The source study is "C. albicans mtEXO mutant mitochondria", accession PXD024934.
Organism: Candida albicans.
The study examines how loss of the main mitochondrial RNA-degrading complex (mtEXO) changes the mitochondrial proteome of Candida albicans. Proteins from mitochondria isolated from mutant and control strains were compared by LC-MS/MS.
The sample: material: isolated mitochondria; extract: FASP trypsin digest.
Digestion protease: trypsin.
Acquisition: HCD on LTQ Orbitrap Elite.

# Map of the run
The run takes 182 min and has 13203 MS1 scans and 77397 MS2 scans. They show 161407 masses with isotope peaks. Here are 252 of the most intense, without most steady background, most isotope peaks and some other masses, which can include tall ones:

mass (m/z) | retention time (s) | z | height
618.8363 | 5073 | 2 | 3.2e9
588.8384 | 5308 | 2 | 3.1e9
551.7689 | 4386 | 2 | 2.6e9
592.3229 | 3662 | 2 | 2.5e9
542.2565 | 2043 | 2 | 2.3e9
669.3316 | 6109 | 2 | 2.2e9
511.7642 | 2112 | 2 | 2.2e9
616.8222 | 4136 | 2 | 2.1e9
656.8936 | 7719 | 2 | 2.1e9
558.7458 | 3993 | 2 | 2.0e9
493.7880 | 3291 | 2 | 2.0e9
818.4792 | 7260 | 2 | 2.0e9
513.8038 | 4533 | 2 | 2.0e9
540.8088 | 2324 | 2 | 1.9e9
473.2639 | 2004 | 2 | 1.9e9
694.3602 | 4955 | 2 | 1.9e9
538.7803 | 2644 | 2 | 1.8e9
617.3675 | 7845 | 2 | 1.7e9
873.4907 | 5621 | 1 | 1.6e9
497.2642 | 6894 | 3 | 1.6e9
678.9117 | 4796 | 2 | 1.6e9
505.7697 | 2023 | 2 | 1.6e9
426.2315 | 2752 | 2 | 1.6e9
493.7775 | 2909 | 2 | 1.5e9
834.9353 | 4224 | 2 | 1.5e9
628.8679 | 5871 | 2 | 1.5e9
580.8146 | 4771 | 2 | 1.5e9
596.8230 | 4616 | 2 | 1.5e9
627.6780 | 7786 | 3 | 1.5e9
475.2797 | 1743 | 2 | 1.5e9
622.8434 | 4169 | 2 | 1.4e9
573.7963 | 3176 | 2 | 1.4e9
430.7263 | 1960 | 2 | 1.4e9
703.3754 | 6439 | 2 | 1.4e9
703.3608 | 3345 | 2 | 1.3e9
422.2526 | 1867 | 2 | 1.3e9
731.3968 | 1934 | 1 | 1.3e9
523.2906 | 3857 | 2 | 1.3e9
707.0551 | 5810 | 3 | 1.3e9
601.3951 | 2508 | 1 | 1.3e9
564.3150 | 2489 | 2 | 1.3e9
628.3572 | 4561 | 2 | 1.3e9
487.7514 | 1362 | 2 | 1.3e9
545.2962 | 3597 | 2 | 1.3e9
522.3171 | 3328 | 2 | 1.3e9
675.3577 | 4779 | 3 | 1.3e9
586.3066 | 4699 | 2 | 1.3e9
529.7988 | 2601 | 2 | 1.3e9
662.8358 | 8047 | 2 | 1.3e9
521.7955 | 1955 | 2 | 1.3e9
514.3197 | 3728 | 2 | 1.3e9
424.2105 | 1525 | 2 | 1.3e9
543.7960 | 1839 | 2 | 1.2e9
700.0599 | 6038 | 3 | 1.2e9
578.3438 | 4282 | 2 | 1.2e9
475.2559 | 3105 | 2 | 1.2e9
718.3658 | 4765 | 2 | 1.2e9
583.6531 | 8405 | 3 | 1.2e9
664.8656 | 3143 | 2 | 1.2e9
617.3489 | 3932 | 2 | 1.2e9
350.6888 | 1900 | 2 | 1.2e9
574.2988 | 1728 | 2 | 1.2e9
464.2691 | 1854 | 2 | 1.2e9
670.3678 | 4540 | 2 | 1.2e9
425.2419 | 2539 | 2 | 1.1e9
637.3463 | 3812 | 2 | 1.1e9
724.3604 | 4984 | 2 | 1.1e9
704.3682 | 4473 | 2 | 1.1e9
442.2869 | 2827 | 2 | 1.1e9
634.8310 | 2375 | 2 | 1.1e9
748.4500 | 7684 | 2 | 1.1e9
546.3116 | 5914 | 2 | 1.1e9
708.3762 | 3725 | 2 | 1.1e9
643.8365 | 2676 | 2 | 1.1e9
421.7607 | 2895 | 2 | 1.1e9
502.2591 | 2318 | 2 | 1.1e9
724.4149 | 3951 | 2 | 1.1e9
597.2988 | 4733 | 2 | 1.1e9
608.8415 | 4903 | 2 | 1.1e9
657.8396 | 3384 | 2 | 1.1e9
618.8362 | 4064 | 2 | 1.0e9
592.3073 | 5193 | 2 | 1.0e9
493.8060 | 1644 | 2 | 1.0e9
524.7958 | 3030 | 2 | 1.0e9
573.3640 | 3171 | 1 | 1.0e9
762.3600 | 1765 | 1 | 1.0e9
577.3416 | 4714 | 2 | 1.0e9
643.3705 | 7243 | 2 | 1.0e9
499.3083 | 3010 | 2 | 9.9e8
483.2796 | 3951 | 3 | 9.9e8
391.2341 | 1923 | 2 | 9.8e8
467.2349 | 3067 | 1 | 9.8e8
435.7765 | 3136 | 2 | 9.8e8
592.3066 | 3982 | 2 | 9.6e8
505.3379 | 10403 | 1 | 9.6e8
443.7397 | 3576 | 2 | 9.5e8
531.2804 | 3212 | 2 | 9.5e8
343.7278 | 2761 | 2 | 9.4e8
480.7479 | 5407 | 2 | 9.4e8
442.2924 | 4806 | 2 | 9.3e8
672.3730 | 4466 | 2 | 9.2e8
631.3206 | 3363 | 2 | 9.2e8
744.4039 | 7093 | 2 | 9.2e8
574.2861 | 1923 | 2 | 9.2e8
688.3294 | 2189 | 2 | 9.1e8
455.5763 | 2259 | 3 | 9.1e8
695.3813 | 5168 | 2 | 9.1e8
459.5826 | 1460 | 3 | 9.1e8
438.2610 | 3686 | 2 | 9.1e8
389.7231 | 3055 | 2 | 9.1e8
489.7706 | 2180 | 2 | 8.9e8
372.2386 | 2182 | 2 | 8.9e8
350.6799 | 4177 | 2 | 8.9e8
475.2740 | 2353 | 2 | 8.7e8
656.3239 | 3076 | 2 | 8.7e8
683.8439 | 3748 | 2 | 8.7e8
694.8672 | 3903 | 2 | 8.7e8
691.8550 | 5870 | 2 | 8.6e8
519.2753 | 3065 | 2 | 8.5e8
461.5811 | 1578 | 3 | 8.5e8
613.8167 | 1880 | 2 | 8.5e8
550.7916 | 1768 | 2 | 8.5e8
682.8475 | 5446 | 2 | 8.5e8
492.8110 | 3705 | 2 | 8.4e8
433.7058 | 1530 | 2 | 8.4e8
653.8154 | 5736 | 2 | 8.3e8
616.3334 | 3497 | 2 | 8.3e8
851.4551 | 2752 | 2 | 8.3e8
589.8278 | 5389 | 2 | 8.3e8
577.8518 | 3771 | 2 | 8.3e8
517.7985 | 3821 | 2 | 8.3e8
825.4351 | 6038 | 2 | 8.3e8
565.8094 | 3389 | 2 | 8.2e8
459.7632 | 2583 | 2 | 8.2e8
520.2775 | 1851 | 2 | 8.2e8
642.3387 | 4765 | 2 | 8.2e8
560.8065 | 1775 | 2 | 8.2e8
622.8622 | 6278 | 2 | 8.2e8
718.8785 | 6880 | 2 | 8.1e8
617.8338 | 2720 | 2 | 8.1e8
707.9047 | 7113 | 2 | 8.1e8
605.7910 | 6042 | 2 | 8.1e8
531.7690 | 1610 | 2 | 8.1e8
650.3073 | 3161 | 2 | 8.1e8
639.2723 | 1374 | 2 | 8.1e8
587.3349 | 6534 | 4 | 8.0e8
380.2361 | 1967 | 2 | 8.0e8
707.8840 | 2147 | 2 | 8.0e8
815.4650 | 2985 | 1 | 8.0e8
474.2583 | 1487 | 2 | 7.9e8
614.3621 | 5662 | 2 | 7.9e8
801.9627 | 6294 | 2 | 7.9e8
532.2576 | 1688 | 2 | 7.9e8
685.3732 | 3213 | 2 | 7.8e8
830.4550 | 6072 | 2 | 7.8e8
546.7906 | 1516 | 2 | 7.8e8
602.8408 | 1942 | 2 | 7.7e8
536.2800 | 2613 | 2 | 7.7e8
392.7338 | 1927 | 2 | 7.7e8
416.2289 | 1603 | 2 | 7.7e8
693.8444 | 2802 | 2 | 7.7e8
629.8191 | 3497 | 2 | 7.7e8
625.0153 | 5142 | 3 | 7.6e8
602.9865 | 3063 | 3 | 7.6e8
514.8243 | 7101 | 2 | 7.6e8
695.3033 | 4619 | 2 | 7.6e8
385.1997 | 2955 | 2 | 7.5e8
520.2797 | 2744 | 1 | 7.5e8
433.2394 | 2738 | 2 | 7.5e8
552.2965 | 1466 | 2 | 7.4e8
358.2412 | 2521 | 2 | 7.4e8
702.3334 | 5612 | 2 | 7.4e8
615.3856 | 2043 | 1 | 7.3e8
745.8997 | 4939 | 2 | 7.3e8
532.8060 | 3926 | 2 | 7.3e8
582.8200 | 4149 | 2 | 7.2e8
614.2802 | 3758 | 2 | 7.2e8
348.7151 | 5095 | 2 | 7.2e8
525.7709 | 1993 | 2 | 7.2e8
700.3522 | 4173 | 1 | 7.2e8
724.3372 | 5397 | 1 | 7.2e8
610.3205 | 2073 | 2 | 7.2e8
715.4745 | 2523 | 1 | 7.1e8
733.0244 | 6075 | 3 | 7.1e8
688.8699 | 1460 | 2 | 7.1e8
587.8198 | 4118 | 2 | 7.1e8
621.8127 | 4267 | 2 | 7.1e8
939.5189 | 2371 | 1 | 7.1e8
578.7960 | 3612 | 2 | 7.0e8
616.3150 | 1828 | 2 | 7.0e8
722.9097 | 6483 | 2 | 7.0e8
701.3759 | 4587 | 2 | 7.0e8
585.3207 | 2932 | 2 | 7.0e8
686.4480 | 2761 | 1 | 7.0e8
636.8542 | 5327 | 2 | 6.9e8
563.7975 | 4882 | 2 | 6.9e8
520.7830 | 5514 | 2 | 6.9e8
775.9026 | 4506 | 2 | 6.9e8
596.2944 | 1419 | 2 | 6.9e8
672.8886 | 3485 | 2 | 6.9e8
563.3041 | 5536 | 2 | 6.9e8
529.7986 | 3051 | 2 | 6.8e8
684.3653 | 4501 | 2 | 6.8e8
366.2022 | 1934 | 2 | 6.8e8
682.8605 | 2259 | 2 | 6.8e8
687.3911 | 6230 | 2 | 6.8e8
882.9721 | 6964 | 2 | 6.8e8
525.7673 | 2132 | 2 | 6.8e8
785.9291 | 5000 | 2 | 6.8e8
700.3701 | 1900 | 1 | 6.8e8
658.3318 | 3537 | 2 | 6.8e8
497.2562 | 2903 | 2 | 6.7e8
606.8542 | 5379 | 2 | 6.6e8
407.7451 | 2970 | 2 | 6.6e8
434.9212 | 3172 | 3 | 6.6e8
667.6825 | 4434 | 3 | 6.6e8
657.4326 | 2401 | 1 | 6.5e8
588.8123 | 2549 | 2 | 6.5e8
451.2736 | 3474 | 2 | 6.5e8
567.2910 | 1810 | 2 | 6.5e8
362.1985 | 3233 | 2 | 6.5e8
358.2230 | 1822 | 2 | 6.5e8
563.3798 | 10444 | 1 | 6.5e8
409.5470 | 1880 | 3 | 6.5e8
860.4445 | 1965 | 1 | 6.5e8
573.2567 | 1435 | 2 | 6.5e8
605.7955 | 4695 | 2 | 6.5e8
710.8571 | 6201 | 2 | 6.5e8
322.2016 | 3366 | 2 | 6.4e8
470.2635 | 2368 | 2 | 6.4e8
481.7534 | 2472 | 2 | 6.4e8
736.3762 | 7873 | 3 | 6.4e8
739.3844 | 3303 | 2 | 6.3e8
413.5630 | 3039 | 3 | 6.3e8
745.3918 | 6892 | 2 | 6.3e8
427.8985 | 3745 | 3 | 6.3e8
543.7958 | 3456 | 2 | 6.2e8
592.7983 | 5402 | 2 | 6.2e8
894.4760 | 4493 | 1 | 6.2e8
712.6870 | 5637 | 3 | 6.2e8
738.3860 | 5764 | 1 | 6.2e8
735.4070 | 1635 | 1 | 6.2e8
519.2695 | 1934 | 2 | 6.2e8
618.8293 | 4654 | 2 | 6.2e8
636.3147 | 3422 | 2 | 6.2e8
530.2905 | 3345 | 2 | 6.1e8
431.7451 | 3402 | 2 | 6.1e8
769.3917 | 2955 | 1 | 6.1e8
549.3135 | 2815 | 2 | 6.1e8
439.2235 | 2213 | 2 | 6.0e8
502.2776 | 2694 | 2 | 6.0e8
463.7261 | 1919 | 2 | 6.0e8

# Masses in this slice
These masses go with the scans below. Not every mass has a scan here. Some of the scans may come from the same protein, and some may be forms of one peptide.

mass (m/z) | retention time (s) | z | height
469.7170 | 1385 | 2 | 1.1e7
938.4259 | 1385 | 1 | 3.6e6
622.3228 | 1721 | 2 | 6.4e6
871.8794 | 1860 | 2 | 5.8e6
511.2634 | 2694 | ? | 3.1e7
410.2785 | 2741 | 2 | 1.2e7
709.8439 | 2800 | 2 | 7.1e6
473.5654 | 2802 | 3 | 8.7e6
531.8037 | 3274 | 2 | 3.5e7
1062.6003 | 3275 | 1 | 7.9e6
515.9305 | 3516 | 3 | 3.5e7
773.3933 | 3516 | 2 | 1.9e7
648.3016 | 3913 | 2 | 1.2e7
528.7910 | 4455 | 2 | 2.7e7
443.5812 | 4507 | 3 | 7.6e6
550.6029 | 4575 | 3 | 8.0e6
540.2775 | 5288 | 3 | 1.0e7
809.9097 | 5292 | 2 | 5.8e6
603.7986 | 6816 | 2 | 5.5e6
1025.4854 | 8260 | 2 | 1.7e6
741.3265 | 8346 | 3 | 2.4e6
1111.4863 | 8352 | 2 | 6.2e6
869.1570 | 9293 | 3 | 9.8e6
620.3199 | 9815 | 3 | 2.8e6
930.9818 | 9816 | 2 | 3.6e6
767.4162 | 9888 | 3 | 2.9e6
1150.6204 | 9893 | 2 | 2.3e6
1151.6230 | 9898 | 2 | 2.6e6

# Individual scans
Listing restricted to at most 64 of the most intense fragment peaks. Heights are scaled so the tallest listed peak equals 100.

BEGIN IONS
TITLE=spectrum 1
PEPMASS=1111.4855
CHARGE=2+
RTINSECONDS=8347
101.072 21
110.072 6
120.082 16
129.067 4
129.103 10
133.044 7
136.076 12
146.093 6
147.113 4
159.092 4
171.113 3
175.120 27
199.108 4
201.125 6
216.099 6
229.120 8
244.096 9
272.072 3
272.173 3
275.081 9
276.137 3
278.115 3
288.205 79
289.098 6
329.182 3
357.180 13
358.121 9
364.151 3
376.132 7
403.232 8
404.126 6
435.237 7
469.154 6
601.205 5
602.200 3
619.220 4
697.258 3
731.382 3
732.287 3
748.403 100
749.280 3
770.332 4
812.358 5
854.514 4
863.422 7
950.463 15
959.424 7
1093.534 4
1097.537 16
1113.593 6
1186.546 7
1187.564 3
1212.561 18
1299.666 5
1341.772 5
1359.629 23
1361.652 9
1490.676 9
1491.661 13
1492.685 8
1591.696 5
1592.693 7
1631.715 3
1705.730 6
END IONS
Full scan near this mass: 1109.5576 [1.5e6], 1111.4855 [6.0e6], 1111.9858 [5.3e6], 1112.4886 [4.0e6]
Hits:
1) IDQC[+57.0215]NTMFDFSDPTFDIR	secure
Peak annotations:
- y1, 175.120
- y2, 288.205
- y3, 403.232
- y6, 748.403
- y7, 863.422
- y8, 950.463
- y9, 1097.537
- y10, 1212.561
- y11, 1359.629
- y12, 1490.676
- b2, 229.120
- b3, 357.180
- y6-NH3, 731.382
- a2, 201.125
- a3, 329.182
- PT-CO internal, 171.113
- PT internal, 199.108
- NT internal, 216.099
- DQ internal, 244.096
- C[+57.0215]N internal, 275.081
- QC[+57.0215] internal, 289.098
- C[+57.0215]NT-H2O internal, 358.121
- TFD internal, 364.151
- C[+57.0215]NT internal, 376.132
- DQC[+57.0215] internal, 404.126
- immonium Q, 101.072
- immonium F, 120.082
- immonium C(cam), 133.044

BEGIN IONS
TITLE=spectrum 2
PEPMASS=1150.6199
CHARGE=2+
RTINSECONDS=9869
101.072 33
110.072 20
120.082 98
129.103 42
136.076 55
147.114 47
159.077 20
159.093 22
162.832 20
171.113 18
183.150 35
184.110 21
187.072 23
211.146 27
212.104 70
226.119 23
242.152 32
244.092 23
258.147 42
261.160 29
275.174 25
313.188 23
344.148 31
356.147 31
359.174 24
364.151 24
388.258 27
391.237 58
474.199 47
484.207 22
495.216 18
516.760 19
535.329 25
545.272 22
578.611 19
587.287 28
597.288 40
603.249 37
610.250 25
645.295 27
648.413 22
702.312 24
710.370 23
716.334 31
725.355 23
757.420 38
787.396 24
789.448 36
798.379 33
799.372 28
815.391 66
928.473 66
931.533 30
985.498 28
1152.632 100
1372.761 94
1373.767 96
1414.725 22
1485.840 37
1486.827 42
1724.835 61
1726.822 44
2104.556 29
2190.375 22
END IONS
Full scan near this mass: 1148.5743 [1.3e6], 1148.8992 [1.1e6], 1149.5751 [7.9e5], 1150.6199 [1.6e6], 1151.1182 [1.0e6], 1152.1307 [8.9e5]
Hits:
1) LPNFDEVLPEEQIQLFIQK	secure
Peak annotations:
- y1, 147.114
- y2, 275.174
- y3, 388.258
- y4, 535.329
- y5, 648.413
- y11, 1372.761
- y12, 1485.840
- b2, 211.146
- b5, 587.287
- b6, 716.334
- y1-H2O, 129.103
- y2-NH3, 258.147
- b7-NH3, 798.379
- a2, 183.150
- DEV internal, 344.148
- PEE internal, 356.147
- PNF internal, 359.174
- PNFD internal, 474.199
- PEEQ internal, 484.207
- PNFDE internal, 603.249
- PNFDEV internal, 702.312
- PEEQIQ internal, 725.355
- immonium Q, 101.072
- immonium F, 120.082
- y11 13C, 1373.767

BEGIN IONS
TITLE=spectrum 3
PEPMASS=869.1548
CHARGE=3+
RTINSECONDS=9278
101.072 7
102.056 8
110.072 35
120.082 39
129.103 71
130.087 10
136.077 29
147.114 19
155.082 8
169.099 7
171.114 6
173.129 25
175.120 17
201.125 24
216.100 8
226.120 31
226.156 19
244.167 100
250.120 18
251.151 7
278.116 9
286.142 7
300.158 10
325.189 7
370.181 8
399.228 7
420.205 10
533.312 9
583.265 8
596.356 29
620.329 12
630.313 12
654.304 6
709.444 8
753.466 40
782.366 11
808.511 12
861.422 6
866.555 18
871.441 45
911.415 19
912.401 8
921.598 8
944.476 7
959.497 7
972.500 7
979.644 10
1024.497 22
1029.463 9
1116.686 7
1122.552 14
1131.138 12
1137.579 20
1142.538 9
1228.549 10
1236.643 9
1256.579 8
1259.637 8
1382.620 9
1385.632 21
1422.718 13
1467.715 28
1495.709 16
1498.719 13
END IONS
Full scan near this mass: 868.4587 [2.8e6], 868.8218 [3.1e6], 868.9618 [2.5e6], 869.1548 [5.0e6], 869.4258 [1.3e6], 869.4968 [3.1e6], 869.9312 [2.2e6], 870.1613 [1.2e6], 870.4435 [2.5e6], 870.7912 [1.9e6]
Hits:
1) TNKPSIEYLAEELHLLPISPAIR selected as M+1	probable
Peak annotations:
- y1, 175.120
- y7, 753.466
- y8, 866.555
- y9, 979.644
- y10, 1116.686
- y20++, 1131.138
- b2, 216.100
- immonium E, 102.056
- immonium H, 110.072
- immonium Y, 136.077

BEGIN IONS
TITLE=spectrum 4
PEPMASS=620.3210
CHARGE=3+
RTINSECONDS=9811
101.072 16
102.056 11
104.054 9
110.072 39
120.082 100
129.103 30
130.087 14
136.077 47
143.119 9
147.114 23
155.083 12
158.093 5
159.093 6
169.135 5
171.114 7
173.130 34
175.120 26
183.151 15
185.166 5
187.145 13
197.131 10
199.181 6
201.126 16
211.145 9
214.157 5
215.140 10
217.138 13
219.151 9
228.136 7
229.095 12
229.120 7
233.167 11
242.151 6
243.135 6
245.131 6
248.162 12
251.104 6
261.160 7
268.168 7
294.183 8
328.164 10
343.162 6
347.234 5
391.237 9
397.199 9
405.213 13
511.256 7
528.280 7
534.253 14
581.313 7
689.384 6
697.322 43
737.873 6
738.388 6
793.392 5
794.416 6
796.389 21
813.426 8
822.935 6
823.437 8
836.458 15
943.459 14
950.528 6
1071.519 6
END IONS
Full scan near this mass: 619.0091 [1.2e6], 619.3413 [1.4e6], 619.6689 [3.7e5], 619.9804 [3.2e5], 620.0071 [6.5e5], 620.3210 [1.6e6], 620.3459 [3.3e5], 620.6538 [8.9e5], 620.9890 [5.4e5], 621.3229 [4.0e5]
Hits:
1) SINNVFLQFVYETER	secure
Peak annotations:
- y1, 175.120
- y3, 405.213
- y4, 534.253
- y5, 697.322
- y6, 796.389
- y7, 943.459
- y8, 1071.519
- b2, 201.126
- b5, 528.280
- y1-NH3, 158.093
- b5-NH3, 511.256
- a2, 173.130
- LQ-CO internal, 214.157
- IN internal, 228.136
- NN internal, 229.095
- FL-CO internal, 233.167
- LQ internal, 242.151
- FL internal, 261.160
- NNV internal, 328.164
- immonium Q, 101.072
- immonium E, 102.056
- immonium F, 120.082
- immonium Y, 136.077

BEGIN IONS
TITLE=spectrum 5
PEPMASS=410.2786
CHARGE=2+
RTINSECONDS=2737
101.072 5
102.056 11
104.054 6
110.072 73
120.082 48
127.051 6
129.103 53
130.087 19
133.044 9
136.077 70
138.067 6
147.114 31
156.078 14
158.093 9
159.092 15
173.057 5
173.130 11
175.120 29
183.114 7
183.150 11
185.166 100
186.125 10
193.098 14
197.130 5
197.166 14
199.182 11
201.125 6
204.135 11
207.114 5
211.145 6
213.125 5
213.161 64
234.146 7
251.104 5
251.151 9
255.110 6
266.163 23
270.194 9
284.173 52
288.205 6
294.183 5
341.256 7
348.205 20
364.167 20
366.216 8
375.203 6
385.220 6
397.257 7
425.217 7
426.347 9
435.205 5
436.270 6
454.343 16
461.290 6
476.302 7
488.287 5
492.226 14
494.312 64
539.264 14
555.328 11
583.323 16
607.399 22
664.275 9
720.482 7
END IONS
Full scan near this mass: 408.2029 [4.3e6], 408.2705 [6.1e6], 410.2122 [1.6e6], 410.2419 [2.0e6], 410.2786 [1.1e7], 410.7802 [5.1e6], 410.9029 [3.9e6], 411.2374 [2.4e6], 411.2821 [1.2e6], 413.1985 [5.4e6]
Hits:
1) VLIPLHK	secure
Peak annotations:
- y1, 147.114
- y2, 284.173
- y3, 397.257
- y4, 494.312
- y5, 607.399
- y6, 720.482
- b2, 213.161
- y1-H2O, 129.103
- y1-NH3, 130.087
- y2-H2O, 266.163
- y4-H2O, 476.302
- a2, 185.166
- PLH internal, 348.205
- IPLH internal, 461.290
- immonium H, 110.072

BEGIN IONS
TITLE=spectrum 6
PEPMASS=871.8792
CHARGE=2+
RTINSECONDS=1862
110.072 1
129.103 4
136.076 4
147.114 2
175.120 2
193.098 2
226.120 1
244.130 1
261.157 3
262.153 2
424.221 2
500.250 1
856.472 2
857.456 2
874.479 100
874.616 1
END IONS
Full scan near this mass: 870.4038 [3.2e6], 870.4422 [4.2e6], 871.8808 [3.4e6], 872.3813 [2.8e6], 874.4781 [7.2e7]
Hits: unassigned

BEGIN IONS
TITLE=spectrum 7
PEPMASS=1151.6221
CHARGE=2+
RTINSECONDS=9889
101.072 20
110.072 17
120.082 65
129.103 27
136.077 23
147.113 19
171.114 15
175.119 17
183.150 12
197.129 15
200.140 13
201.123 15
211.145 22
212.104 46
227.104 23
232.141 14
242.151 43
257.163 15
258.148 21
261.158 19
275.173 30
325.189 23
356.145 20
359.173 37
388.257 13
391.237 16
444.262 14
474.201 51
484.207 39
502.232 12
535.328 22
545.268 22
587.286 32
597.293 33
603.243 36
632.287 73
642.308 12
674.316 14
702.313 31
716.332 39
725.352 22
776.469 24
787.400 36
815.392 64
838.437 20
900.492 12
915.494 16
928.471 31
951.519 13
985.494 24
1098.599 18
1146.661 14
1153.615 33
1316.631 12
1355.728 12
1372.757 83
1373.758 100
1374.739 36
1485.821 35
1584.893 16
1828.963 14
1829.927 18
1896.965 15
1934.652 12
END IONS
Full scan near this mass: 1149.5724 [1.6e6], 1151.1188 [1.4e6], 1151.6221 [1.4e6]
Hits:
1) LPNFDEVLPEEQIQLFIQK selected as M+2	secure
Peak annotations:
- y1, 147.113
- y2, 275.173
- y3, 388.257
- y4, 535.328
- y6, 776.469
- y9, 1146.661
- y11, 1372.757
- y12, 1485.821
- y13, 1584.893
- y15, 1828.963
- b2, 211.145
- b3, 325.189
- b5, 587.286
- b6, 716.332
- b7, 815.392
- b8, 928.471
- y1-H2O, 129.103
- y2-H2O, 257.163
- y2-NH3, 258.148
- y11-NH3, 1355.728
- a2, 183.150
- a7, 787.400
- a8, 900.492
- PEE internal, 356.145
- PNF internal, 359.173
- PNFD internal, 474.201
- PEEQ internal, 484.207
- PEEQI internal, 597.293
- PNFDE internal, 603.243
- PNFDEV internal, 702.313
- PEEQIQ internal, 725.352
- immonium Q, 101.072
- immonium F, 120.082
- y11 13C, 1373.758

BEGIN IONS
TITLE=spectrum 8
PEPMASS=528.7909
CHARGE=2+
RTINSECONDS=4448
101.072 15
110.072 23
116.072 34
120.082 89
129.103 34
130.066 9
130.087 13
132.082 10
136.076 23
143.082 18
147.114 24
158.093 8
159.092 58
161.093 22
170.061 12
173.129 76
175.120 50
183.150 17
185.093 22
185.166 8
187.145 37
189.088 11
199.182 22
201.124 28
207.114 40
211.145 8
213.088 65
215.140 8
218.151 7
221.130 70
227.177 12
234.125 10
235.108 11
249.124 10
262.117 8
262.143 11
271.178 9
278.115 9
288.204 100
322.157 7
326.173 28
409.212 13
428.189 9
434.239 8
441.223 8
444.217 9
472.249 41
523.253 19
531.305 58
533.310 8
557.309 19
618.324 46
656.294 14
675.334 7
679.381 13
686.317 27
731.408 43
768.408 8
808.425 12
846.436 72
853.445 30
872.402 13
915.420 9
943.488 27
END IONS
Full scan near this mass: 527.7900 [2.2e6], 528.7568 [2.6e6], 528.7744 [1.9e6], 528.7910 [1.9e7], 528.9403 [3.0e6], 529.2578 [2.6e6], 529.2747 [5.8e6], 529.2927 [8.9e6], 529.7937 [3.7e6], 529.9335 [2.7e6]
Hits:
1) LPDLSQDIR	secure
Peak annotations:
- y1, 175.120
- y2, 288.204
- y5, 618.324
- y6, 731.408
- y7, 846.436
- y8, 943.488
- y8++, 472.249
- b2, 211.145
- b3, 326.173
- y1-NH3, 158.093
- y2-NH3, 271.178
- a2, 183.150
- PDLSQD internal, 656.294
- immonium Q, 101.072

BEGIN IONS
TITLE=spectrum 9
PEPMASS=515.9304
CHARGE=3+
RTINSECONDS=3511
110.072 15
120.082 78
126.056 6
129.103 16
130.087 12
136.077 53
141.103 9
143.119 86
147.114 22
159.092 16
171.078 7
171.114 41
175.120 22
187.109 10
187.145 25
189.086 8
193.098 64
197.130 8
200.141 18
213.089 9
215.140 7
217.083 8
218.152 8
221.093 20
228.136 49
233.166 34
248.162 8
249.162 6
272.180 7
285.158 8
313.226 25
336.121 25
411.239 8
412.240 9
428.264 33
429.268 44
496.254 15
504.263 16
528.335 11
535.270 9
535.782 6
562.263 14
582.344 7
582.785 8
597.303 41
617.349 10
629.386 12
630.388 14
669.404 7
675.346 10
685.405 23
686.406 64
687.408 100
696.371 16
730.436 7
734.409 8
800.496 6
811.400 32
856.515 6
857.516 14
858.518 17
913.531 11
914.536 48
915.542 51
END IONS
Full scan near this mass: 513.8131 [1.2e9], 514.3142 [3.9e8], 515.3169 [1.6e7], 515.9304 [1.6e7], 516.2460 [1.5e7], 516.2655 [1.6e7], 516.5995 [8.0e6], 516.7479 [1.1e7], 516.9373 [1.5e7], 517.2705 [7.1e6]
Hits:
1) FIESPDFQHQVAK	probable
Peak annotations:
- y1, 147.114
- y2, 218.152
- y5, 582.344
- y9++, 535.270
- y1-H2O, 129.103
- y1-NH3, 130.087
- y2-H2O, 200.141
- a2, 233.166
- immonium H, 110.072
- immonium F, 120.082

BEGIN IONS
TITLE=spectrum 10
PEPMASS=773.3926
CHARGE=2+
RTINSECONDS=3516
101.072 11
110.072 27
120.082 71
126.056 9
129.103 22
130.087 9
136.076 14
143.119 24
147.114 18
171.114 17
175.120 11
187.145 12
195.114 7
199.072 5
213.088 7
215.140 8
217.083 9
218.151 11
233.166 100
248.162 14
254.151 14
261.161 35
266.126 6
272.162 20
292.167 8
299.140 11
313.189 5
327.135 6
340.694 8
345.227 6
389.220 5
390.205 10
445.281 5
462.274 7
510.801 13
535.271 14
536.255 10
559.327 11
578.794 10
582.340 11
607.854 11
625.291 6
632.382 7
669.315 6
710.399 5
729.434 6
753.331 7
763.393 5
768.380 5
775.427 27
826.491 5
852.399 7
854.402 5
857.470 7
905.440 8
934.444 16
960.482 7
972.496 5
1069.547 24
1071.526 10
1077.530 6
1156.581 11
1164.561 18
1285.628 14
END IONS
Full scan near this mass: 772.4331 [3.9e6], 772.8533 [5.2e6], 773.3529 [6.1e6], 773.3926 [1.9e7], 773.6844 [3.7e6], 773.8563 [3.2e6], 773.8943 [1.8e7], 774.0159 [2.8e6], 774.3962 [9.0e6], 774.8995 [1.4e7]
The same neutral mass as scan 9, in a different charge state and at about the same time. The peaks in common include that scan's y1, y2 and y5.
Hits:
1) FIESPDFQHQVAK	secure
Peak annotations:
- y1, 147.114
- y2, 218.151
- y4, 445.281
- y5, 582.340
- y6, 710.399
- y7, 857.470
- y8, 972.496
- y9, 1069.547
- y10, 1156.581
- y10++, 578.794
- y11, 1285.628
- b2, 261.161
- b3, 390.205
- y1-H2O, 129.103
- y1-NH3, 130.087
- a2, 233.166
- VA-CO internal, 143.119
- VA internal, 171.114
- ES-H2O internal, 199.072
- PD internal, 213.088
- ES internal, 217.083
- QH internal, 266.126
- immonium Q, 101.072
- immonium H, 110.072
- immonium F, 120.082

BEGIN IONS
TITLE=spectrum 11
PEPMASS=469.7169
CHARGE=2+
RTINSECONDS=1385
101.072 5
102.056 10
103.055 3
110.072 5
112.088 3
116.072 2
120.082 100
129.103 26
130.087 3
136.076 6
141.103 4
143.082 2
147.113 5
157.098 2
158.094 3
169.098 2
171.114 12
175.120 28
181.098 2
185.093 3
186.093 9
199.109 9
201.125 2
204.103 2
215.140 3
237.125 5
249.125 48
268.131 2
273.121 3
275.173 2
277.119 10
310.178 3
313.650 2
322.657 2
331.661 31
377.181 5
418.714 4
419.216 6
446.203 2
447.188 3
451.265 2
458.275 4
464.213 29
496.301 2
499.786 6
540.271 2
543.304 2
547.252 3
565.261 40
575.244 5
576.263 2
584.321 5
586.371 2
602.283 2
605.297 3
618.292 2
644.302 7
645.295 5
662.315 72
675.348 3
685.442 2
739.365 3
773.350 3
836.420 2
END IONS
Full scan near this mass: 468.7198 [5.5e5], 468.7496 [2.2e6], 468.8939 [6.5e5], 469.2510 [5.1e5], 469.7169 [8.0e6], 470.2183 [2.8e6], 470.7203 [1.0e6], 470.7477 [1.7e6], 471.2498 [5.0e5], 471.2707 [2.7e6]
Hits:
1) FEPTSSDR	secure
Peak annotations:
- y1, 175.120
- y3, 377.181
- y4, 464.213
- y5, 565.261
- y6, 662.315
- y6++, 331.661
- b2, 277.119
- y1-NH3, 158.094
- y2-NH3, 273.121
- y4-H2O, 446.203
- y4-NH3, 447.188
- y5-H2O, 547.252
- y6-H2O, 644.302
- y6-H2O++, 322.657
- y7-H2O, 773.350
- a2, 249.125
- PT-CO internal, 171.114
- PT-H2O internal, 181.098
- PT internal, 199.109
- immonium E, 102.056
- immonium R-NH3, 112.088
- immonium F, 120.082

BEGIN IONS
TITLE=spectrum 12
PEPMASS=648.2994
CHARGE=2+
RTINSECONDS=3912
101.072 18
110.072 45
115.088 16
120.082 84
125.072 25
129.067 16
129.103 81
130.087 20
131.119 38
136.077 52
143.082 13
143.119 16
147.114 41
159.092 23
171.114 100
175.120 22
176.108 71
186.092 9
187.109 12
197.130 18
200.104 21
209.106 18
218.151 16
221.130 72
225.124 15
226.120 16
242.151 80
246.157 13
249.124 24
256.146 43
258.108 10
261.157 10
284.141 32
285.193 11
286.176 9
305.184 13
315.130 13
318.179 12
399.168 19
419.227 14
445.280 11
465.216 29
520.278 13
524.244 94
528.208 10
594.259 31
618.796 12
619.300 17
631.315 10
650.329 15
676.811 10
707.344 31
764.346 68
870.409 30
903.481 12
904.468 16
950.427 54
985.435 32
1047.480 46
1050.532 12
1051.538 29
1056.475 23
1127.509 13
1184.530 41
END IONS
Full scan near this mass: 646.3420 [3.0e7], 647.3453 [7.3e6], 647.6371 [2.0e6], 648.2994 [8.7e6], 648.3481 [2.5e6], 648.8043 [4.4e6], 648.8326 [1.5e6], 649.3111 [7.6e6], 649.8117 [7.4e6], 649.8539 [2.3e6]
Hits:
1) FTPWDETTGNK	secure
Peak annotations:
- y1, 147.114
- y2, 261.157
- y3, 318.179
- y4, 419.227
- y5, 520.278
- y7, 764.346
- y8, 950.427
- y9, 1047.480
- y9++, 524.244
- b2, 249.124
- y1-H2O, 129.103
- y1-NH3, 130.087
- a2, 221.130
- PWD internal, 399.168
- PWDE internal, 528.208
- immonium F, 120.082
- immonium W, 159.092

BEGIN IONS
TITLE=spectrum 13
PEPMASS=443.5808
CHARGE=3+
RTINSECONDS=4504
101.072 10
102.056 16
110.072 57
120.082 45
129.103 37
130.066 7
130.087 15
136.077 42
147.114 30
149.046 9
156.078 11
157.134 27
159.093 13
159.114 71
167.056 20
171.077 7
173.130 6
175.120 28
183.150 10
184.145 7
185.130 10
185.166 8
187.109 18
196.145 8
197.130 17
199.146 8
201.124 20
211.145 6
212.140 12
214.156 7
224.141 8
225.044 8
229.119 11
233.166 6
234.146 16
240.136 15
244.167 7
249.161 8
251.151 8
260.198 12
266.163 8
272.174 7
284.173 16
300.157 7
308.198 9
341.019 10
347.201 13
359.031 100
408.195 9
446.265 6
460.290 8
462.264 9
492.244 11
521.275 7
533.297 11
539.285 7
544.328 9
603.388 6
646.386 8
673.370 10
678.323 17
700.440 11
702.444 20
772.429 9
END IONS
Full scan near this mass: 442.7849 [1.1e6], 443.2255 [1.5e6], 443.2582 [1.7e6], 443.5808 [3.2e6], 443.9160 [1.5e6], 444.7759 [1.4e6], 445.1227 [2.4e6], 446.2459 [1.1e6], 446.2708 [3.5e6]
Hits:
1) QLVESVEFLHK	secure
Peak annotations:
- y1, 147.114
- y2, 284.173
- y4, 544.328
- y5, 673.370
- y1-H2O, 129.103
- y1-NH3, 130.087
- y2-H2O, 266.163
- b2-H2O, 224.141
- b5-H2O, 539.285
- a1, 101.072
- a2, 214.156
- immonium E, 102.056
- immonium H, 110.072
- immonium F, 120.082

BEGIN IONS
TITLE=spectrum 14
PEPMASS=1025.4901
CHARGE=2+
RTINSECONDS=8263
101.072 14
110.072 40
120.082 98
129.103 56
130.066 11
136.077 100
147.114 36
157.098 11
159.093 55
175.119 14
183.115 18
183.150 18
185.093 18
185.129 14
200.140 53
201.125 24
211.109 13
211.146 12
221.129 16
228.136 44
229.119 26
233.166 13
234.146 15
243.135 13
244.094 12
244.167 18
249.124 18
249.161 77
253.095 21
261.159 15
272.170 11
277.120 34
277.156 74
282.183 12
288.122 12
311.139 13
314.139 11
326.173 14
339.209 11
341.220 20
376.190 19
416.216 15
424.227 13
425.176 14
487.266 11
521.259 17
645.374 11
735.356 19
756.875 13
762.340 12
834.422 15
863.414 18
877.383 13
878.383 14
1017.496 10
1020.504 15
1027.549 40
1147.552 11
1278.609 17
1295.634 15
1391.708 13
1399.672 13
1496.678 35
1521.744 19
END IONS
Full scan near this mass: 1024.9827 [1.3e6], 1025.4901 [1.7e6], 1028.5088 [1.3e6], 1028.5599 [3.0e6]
Hits:
1) YLFEPSEYWVDVSSEAK selected as M+1	secure
Peak annotations:
- y1, 147.114
- y5, 521.259
- y7, 735.356
- y8, 834.422
- y9, 1020.504
- b2, 277.156
- b3, 424.227
- y1-H2O, 129.103
- y2-H2O, 200.140
- y2-NH3, 201.125
- y4-H2O, 416.216
- a2, 249.161
- PS-CO internal, 157.098
- PS internal, 185.093
- LF-CO internal, 233.166
- FE-CO internal, 249.124
- LF internal, 261.159
- FE internal, 277.120
- SEA internal, 288.122
- immonium F, 120.082
- immonium Y, 136.077
- immonium W, 159.093

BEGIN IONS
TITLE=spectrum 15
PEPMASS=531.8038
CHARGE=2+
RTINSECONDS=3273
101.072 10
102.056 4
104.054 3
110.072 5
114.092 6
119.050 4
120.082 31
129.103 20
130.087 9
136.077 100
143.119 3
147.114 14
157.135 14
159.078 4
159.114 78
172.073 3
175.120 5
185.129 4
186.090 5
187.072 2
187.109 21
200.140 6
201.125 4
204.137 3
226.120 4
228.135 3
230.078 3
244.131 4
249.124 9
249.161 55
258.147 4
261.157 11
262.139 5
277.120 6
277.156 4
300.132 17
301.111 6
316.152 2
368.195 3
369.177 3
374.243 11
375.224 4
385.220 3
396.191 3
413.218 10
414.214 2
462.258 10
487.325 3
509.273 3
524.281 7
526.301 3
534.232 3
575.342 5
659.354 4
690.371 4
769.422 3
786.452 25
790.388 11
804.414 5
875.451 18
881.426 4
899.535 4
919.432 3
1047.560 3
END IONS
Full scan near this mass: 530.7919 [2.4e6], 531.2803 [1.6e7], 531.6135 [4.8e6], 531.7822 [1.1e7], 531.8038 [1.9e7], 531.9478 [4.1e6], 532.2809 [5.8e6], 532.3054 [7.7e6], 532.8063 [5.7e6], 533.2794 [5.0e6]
Hits:
1) YIGNQILNK	secure
Peak annotations:
- y1, 147.114
- y2, 261.157
- y3, 374.243
- y4, 487.325
- y7, 786.452
- y8, 899.535
- b2, 277.156
- y1-H2O, 129.103
- y1-NH3, 130.087
- y2-NH3, 244.131
- y7-NH3, 769.422
- y7-NH3++, 385.220
- a2, 249.161
- GNQ internal, 300.132
- IGNQ internal, 413.218
- immonium Q, 101.072
- immonium Y, 136.077
Probable second peptide in the scan: SVANDLSLDK/2 at m/z 531.28, with b2 187.109, b3 258.147, y2 262.139, y3 375.224, y4 462.258, y5 575.342, y6 690.371, y7 804.414, y8 875.451

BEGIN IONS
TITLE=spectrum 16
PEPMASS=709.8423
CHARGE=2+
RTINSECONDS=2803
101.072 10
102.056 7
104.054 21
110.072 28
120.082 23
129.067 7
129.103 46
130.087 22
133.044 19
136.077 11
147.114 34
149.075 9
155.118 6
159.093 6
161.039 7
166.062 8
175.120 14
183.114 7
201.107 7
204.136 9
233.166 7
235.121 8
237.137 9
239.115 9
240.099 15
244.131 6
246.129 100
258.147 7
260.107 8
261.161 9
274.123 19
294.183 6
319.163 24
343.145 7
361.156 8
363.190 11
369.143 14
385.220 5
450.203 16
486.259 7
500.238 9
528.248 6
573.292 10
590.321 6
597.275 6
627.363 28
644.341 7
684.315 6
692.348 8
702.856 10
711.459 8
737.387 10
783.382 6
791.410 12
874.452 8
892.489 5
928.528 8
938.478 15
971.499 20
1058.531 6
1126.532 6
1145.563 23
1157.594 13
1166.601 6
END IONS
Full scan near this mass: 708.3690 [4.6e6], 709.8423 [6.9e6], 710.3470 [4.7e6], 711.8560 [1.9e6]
Hits:
1) C[+57.0215]ISSPHFQVSEK	secure
Peak annotations:
- y1, 147.114
- y3, 363.190
- y5, 590.321
- y6, 737.387
- y7, 874.452
- y8, 971.499
- y8++, 486.259
- y9, 1058.531
- y10, 1145.563
- y10++, 573.292
- b2, 274.123
- b3, 361.156
- y1-H2O, 129.103
- y1-NH3, 130.087
- y2-H2O, 258.147
- b3-H2O, 343.145
- a1, 133.044
- a2, 246.129
- PH internal, 235.121
- immonium Q, 101.072
- immonium E, 102.056
- immonium H, 110.072
- immonium F, 120.082

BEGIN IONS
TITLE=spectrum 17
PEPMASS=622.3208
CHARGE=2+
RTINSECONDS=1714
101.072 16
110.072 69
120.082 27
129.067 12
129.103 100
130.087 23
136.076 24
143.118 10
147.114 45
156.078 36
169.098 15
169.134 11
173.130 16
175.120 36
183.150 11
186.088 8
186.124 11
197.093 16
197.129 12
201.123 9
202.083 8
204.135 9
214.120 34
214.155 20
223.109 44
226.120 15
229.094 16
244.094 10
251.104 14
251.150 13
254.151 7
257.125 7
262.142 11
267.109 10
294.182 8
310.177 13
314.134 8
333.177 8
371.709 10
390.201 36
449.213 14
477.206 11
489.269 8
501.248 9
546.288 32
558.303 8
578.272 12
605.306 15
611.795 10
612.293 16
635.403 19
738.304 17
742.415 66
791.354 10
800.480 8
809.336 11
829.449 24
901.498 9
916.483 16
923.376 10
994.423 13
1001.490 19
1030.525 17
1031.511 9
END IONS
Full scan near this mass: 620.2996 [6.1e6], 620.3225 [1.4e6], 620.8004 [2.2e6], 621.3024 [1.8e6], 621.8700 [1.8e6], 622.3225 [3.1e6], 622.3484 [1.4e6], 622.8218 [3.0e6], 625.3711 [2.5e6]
Hits:
1) VNNSSPVGVGADK	secure
Peak annotations:
- y1, 147.114
- y2, 262.142
- y3, 333.177
- y4, 390.201
- y5, 489.269
- y6, 546.288
- y8, 742.415
- y8++, 371.709
- y9, 829.449
- y10, 916.483
- y11, 1030.525
- b2, 214.120
- y1-H2O, 129.103
- y1-NH3, 130.087
- b2-NH3, 197.093
- a2, 186.124
- GAD internal, 244.094
- PVG internal, 254.151

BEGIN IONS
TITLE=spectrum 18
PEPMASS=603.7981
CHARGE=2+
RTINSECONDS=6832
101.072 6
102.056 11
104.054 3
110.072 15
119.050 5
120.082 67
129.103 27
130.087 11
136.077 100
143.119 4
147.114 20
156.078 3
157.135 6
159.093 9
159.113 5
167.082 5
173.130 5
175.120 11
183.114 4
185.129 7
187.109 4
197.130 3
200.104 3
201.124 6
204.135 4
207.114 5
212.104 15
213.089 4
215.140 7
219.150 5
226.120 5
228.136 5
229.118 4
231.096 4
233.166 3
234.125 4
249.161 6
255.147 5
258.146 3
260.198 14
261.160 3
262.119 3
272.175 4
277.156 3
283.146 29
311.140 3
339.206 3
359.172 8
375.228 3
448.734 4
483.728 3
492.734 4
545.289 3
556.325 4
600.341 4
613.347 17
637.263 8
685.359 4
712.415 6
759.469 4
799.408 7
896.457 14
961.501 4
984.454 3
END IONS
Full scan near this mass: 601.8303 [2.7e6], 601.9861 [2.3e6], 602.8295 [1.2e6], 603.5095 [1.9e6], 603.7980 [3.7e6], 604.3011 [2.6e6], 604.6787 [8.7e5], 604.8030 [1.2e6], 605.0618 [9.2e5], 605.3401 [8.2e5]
Hits:
1) YFPNFYDLK	secure
Peak annotations:
- y1, 147.114
- y2, 260.198
- y3, 375.228
- y5, 685.359
- y6, 799.408
- y7, 896.457
- y7++, 448.734
- b2, 311.140
- y1-H2O, 129.103
- y1-NH3, 130.087
- a2, 283.146
- DL-CO internal, 201.124
- PN internal, 212.104
- DL internal, 229.118
- NF-CO internal, 234.125
- NF internal, 262.119
- FPN internal, 359.172
- PNFYD internal, 637.263
- immonium F, 120.082
- immonium Y, 136.077

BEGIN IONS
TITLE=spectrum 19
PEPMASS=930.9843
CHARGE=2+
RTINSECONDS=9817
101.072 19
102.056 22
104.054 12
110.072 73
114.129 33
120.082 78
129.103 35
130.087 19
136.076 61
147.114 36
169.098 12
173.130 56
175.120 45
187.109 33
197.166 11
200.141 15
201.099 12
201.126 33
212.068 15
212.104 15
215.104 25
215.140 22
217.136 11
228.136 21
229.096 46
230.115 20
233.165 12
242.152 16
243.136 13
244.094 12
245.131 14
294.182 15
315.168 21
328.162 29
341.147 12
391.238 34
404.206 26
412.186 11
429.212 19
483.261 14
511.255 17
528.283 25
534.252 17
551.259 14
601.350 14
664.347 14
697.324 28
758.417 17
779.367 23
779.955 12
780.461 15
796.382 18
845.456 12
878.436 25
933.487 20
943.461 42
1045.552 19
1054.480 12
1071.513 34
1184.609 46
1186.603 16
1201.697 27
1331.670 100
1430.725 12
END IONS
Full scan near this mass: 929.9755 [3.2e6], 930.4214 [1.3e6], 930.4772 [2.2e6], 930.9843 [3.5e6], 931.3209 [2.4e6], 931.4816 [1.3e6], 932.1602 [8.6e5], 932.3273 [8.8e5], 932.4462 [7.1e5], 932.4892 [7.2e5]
Hits:
1) SINNVFLQFVYETER selected as M+2	probable
Peak annotations:
- y1, 175.120
- y4, 534.252
- y5, 697.324
- y6, 796.382
- y7, 943.461
- y8, 1071.513
- y9, 1184.609
- y10, 1331.670
- y11, 1430.725
- b2, 201.126
- b3, 315.168
- b4, 429.212
- b5, 528.283
- y6-NH3, 779.367
- y8-NH3, 1054.480
- b4-NH3, 412.186
- b5-NH3, 511.255
- b9-H2O, 1045.552
- a2, 173.130
- IN-CO internal, 200.141
- NN-CO internal, 201.099
- IN internal, 228.136
- NN internal, 229.096
- LQ internal, 242.152
- NNV internal, 328.162
- immonium Q, 101.072
- immonium E, 102.056
- immonium F, 120.082
- immonium Y, 136.076

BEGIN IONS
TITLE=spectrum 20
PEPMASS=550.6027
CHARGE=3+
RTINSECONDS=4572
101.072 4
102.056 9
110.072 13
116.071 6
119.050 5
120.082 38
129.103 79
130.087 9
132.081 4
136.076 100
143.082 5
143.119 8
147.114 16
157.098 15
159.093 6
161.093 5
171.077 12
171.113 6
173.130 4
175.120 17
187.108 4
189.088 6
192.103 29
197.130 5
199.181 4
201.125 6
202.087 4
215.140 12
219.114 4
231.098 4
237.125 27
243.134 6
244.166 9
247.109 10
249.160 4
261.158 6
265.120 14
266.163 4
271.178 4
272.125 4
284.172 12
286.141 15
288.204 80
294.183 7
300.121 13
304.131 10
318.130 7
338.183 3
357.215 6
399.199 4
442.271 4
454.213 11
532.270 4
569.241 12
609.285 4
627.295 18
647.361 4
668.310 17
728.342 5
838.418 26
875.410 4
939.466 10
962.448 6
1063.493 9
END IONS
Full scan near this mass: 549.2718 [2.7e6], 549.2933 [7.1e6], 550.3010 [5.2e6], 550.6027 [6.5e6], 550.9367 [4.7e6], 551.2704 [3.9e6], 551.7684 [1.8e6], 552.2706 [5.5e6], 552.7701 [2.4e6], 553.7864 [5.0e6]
Hits:
1) GVSTEITSFTPMDHK	secure
Peak annotations:
- y1, 147.114
- y2, 284.172
- y3, 399.199
- y5, 627.295
- y6, 728.342
- y7, 875.410
- y8, 962.448
- y9, 1063.493
- b2, 157.098
- y1-NH3, 130.087
- y2-H2O, 266.163
- y5-H2O, 609.285
- a2, 129.103
- STE-H2O internal, 300.121
- STE internal, 318.130
- immonium E, 102.056
- immonium H, 110.072
- immonium F, 120.082

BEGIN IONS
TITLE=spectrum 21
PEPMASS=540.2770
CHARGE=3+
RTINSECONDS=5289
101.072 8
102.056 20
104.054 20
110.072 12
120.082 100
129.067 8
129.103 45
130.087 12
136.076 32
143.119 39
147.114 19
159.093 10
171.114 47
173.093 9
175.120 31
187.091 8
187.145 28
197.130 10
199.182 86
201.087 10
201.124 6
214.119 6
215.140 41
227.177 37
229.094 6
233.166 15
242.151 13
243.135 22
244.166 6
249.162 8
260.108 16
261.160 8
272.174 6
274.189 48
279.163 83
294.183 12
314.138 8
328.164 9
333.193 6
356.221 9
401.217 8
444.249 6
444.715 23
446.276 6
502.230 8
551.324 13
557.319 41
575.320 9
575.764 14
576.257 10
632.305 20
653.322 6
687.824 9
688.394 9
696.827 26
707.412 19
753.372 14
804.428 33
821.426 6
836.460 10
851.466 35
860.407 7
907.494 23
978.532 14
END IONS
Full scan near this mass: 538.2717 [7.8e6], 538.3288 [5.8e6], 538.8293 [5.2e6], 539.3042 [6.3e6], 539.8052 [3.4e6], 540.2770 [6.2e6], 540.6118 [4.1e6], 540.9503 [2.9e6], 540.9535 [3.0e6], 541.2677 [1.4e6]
Hits:
1) ILELFDSEDPRER	secure
Peak annotations:
- y1, 175.120
- y4, 557.319
- y4++, 279.163
- y7++, 444.715
- y8++, 502.230
- y9++, 575.764
- y10++, 632.305
- y11++, 696.827
- y12++, 753.372
- b2, 227.177
- b3, 356.221
- y5-NH3++, 328.164
- y11-H2O++, 687.824
- a2, 199.182
- immonium E, 102.056
- immonium F, 120.082

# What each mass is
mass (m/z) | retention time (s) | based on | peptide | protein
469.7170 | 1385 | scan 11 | FEPTSSDR | RTS1
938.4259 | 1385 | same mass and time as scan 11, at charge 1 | FEPTSSDR | RTS1
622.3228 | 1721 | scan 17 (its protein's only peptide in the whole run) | VNNSSPVGVGADK | ECM3 (rests on one peptide)
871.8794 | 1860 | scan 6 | not assigned | -
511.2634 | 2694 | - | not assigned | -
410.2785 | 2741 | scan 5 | VLIPLHK | RTS1
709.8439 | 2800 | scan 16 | C[+57.0215]ISSPHFQVSEK | RTS1
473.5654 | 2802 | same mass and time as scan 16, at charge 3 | C[+57.0215]ISSPHFQVSEK | RTS1
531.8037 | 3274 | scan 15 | YIGNQILNK | POP2
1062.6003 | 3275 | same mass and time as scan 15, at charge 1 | YIGNQILNK | POP2
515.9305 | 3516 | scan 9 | FIESPDFQHQVAK | RTS1
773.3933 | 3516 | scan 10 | FIESPDFQHQVAK | RTS1
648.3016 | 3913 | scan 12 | FTPWDETTGNK | CMK1
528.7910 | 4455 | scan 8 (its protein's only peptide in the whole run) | LPDLSQDIR | Uncharacterized protein (Q5AI75) (rests on one peptide)
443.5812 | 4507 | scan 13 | QLVESVEFLHK | CMK1
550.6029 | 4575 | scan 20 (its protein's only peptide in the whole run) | GVSTEITSFTPMDHK | Uncharacterized protein (A0A1D8PPD0) (rests on one peptide)
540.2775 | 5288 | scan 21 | ILELFDSEDPRER | RTS1
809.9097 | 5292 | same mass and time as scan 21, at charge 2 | ILELFDSEDPRER | RTS1
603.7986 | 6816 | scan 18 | YFPNFYDLK | POP2
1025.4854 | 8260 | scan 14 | YLFEPSEYWVDVSSEAK selected as M+1 | CMK1
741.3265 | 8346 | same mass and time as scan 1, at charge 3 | IDQC[+57.0215]NTMFDFSDPTFDIR | RTS1
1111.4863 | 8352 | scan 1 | IDQC[+57.0215]NTMFDFSDPTFDIR | RTS1
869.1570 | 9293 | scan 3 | TNKPSIEYLAEELHLLPISPAIR selected as M+1 | POP2
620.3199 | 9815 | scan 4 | SINNVFLQFVYETER | RTS1
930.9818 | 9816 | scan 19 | SINNVFLQFVYETER selected as M+2 | RTS1
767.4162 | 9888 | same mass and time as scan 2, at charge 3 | LPNFDEVLPEEQIQLFIQK | RTS1
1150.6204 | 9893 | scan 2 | LPNFDEVLPEEQIQLFIQK | RTS1
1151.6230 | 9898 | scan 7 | LPNFDEVLPEEQIQLFIQK selected as M+2 | RTS1

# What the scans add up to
- Scans 1, 2, 4, 5, 7, 9, 10, 11, 16, 19 and 21: 8 peptides of Serine/threonine-protein phosphatase 2A 56 kDa regulatory subunit (RTS1, Q59Q44). These scans cover residues 256-263, 270-306, 386-398, 409-421, 445-459, 492-498 and 576-587 of its 850 residues.
- Scans 3, 15 and 18: 3 peptides of CCR4-NOT core DEDD family RNase subunit (POP2, Q5A8L5). These scans cover residues 335-352 and 370-392 of its 492 residues.
- Scans 12, 13 and 14: 3 peptides of Protein kinase (CMK1, Q5ANJ0). These scans cover residues 7-17, 133-143 and 244-260 of its 415 residues.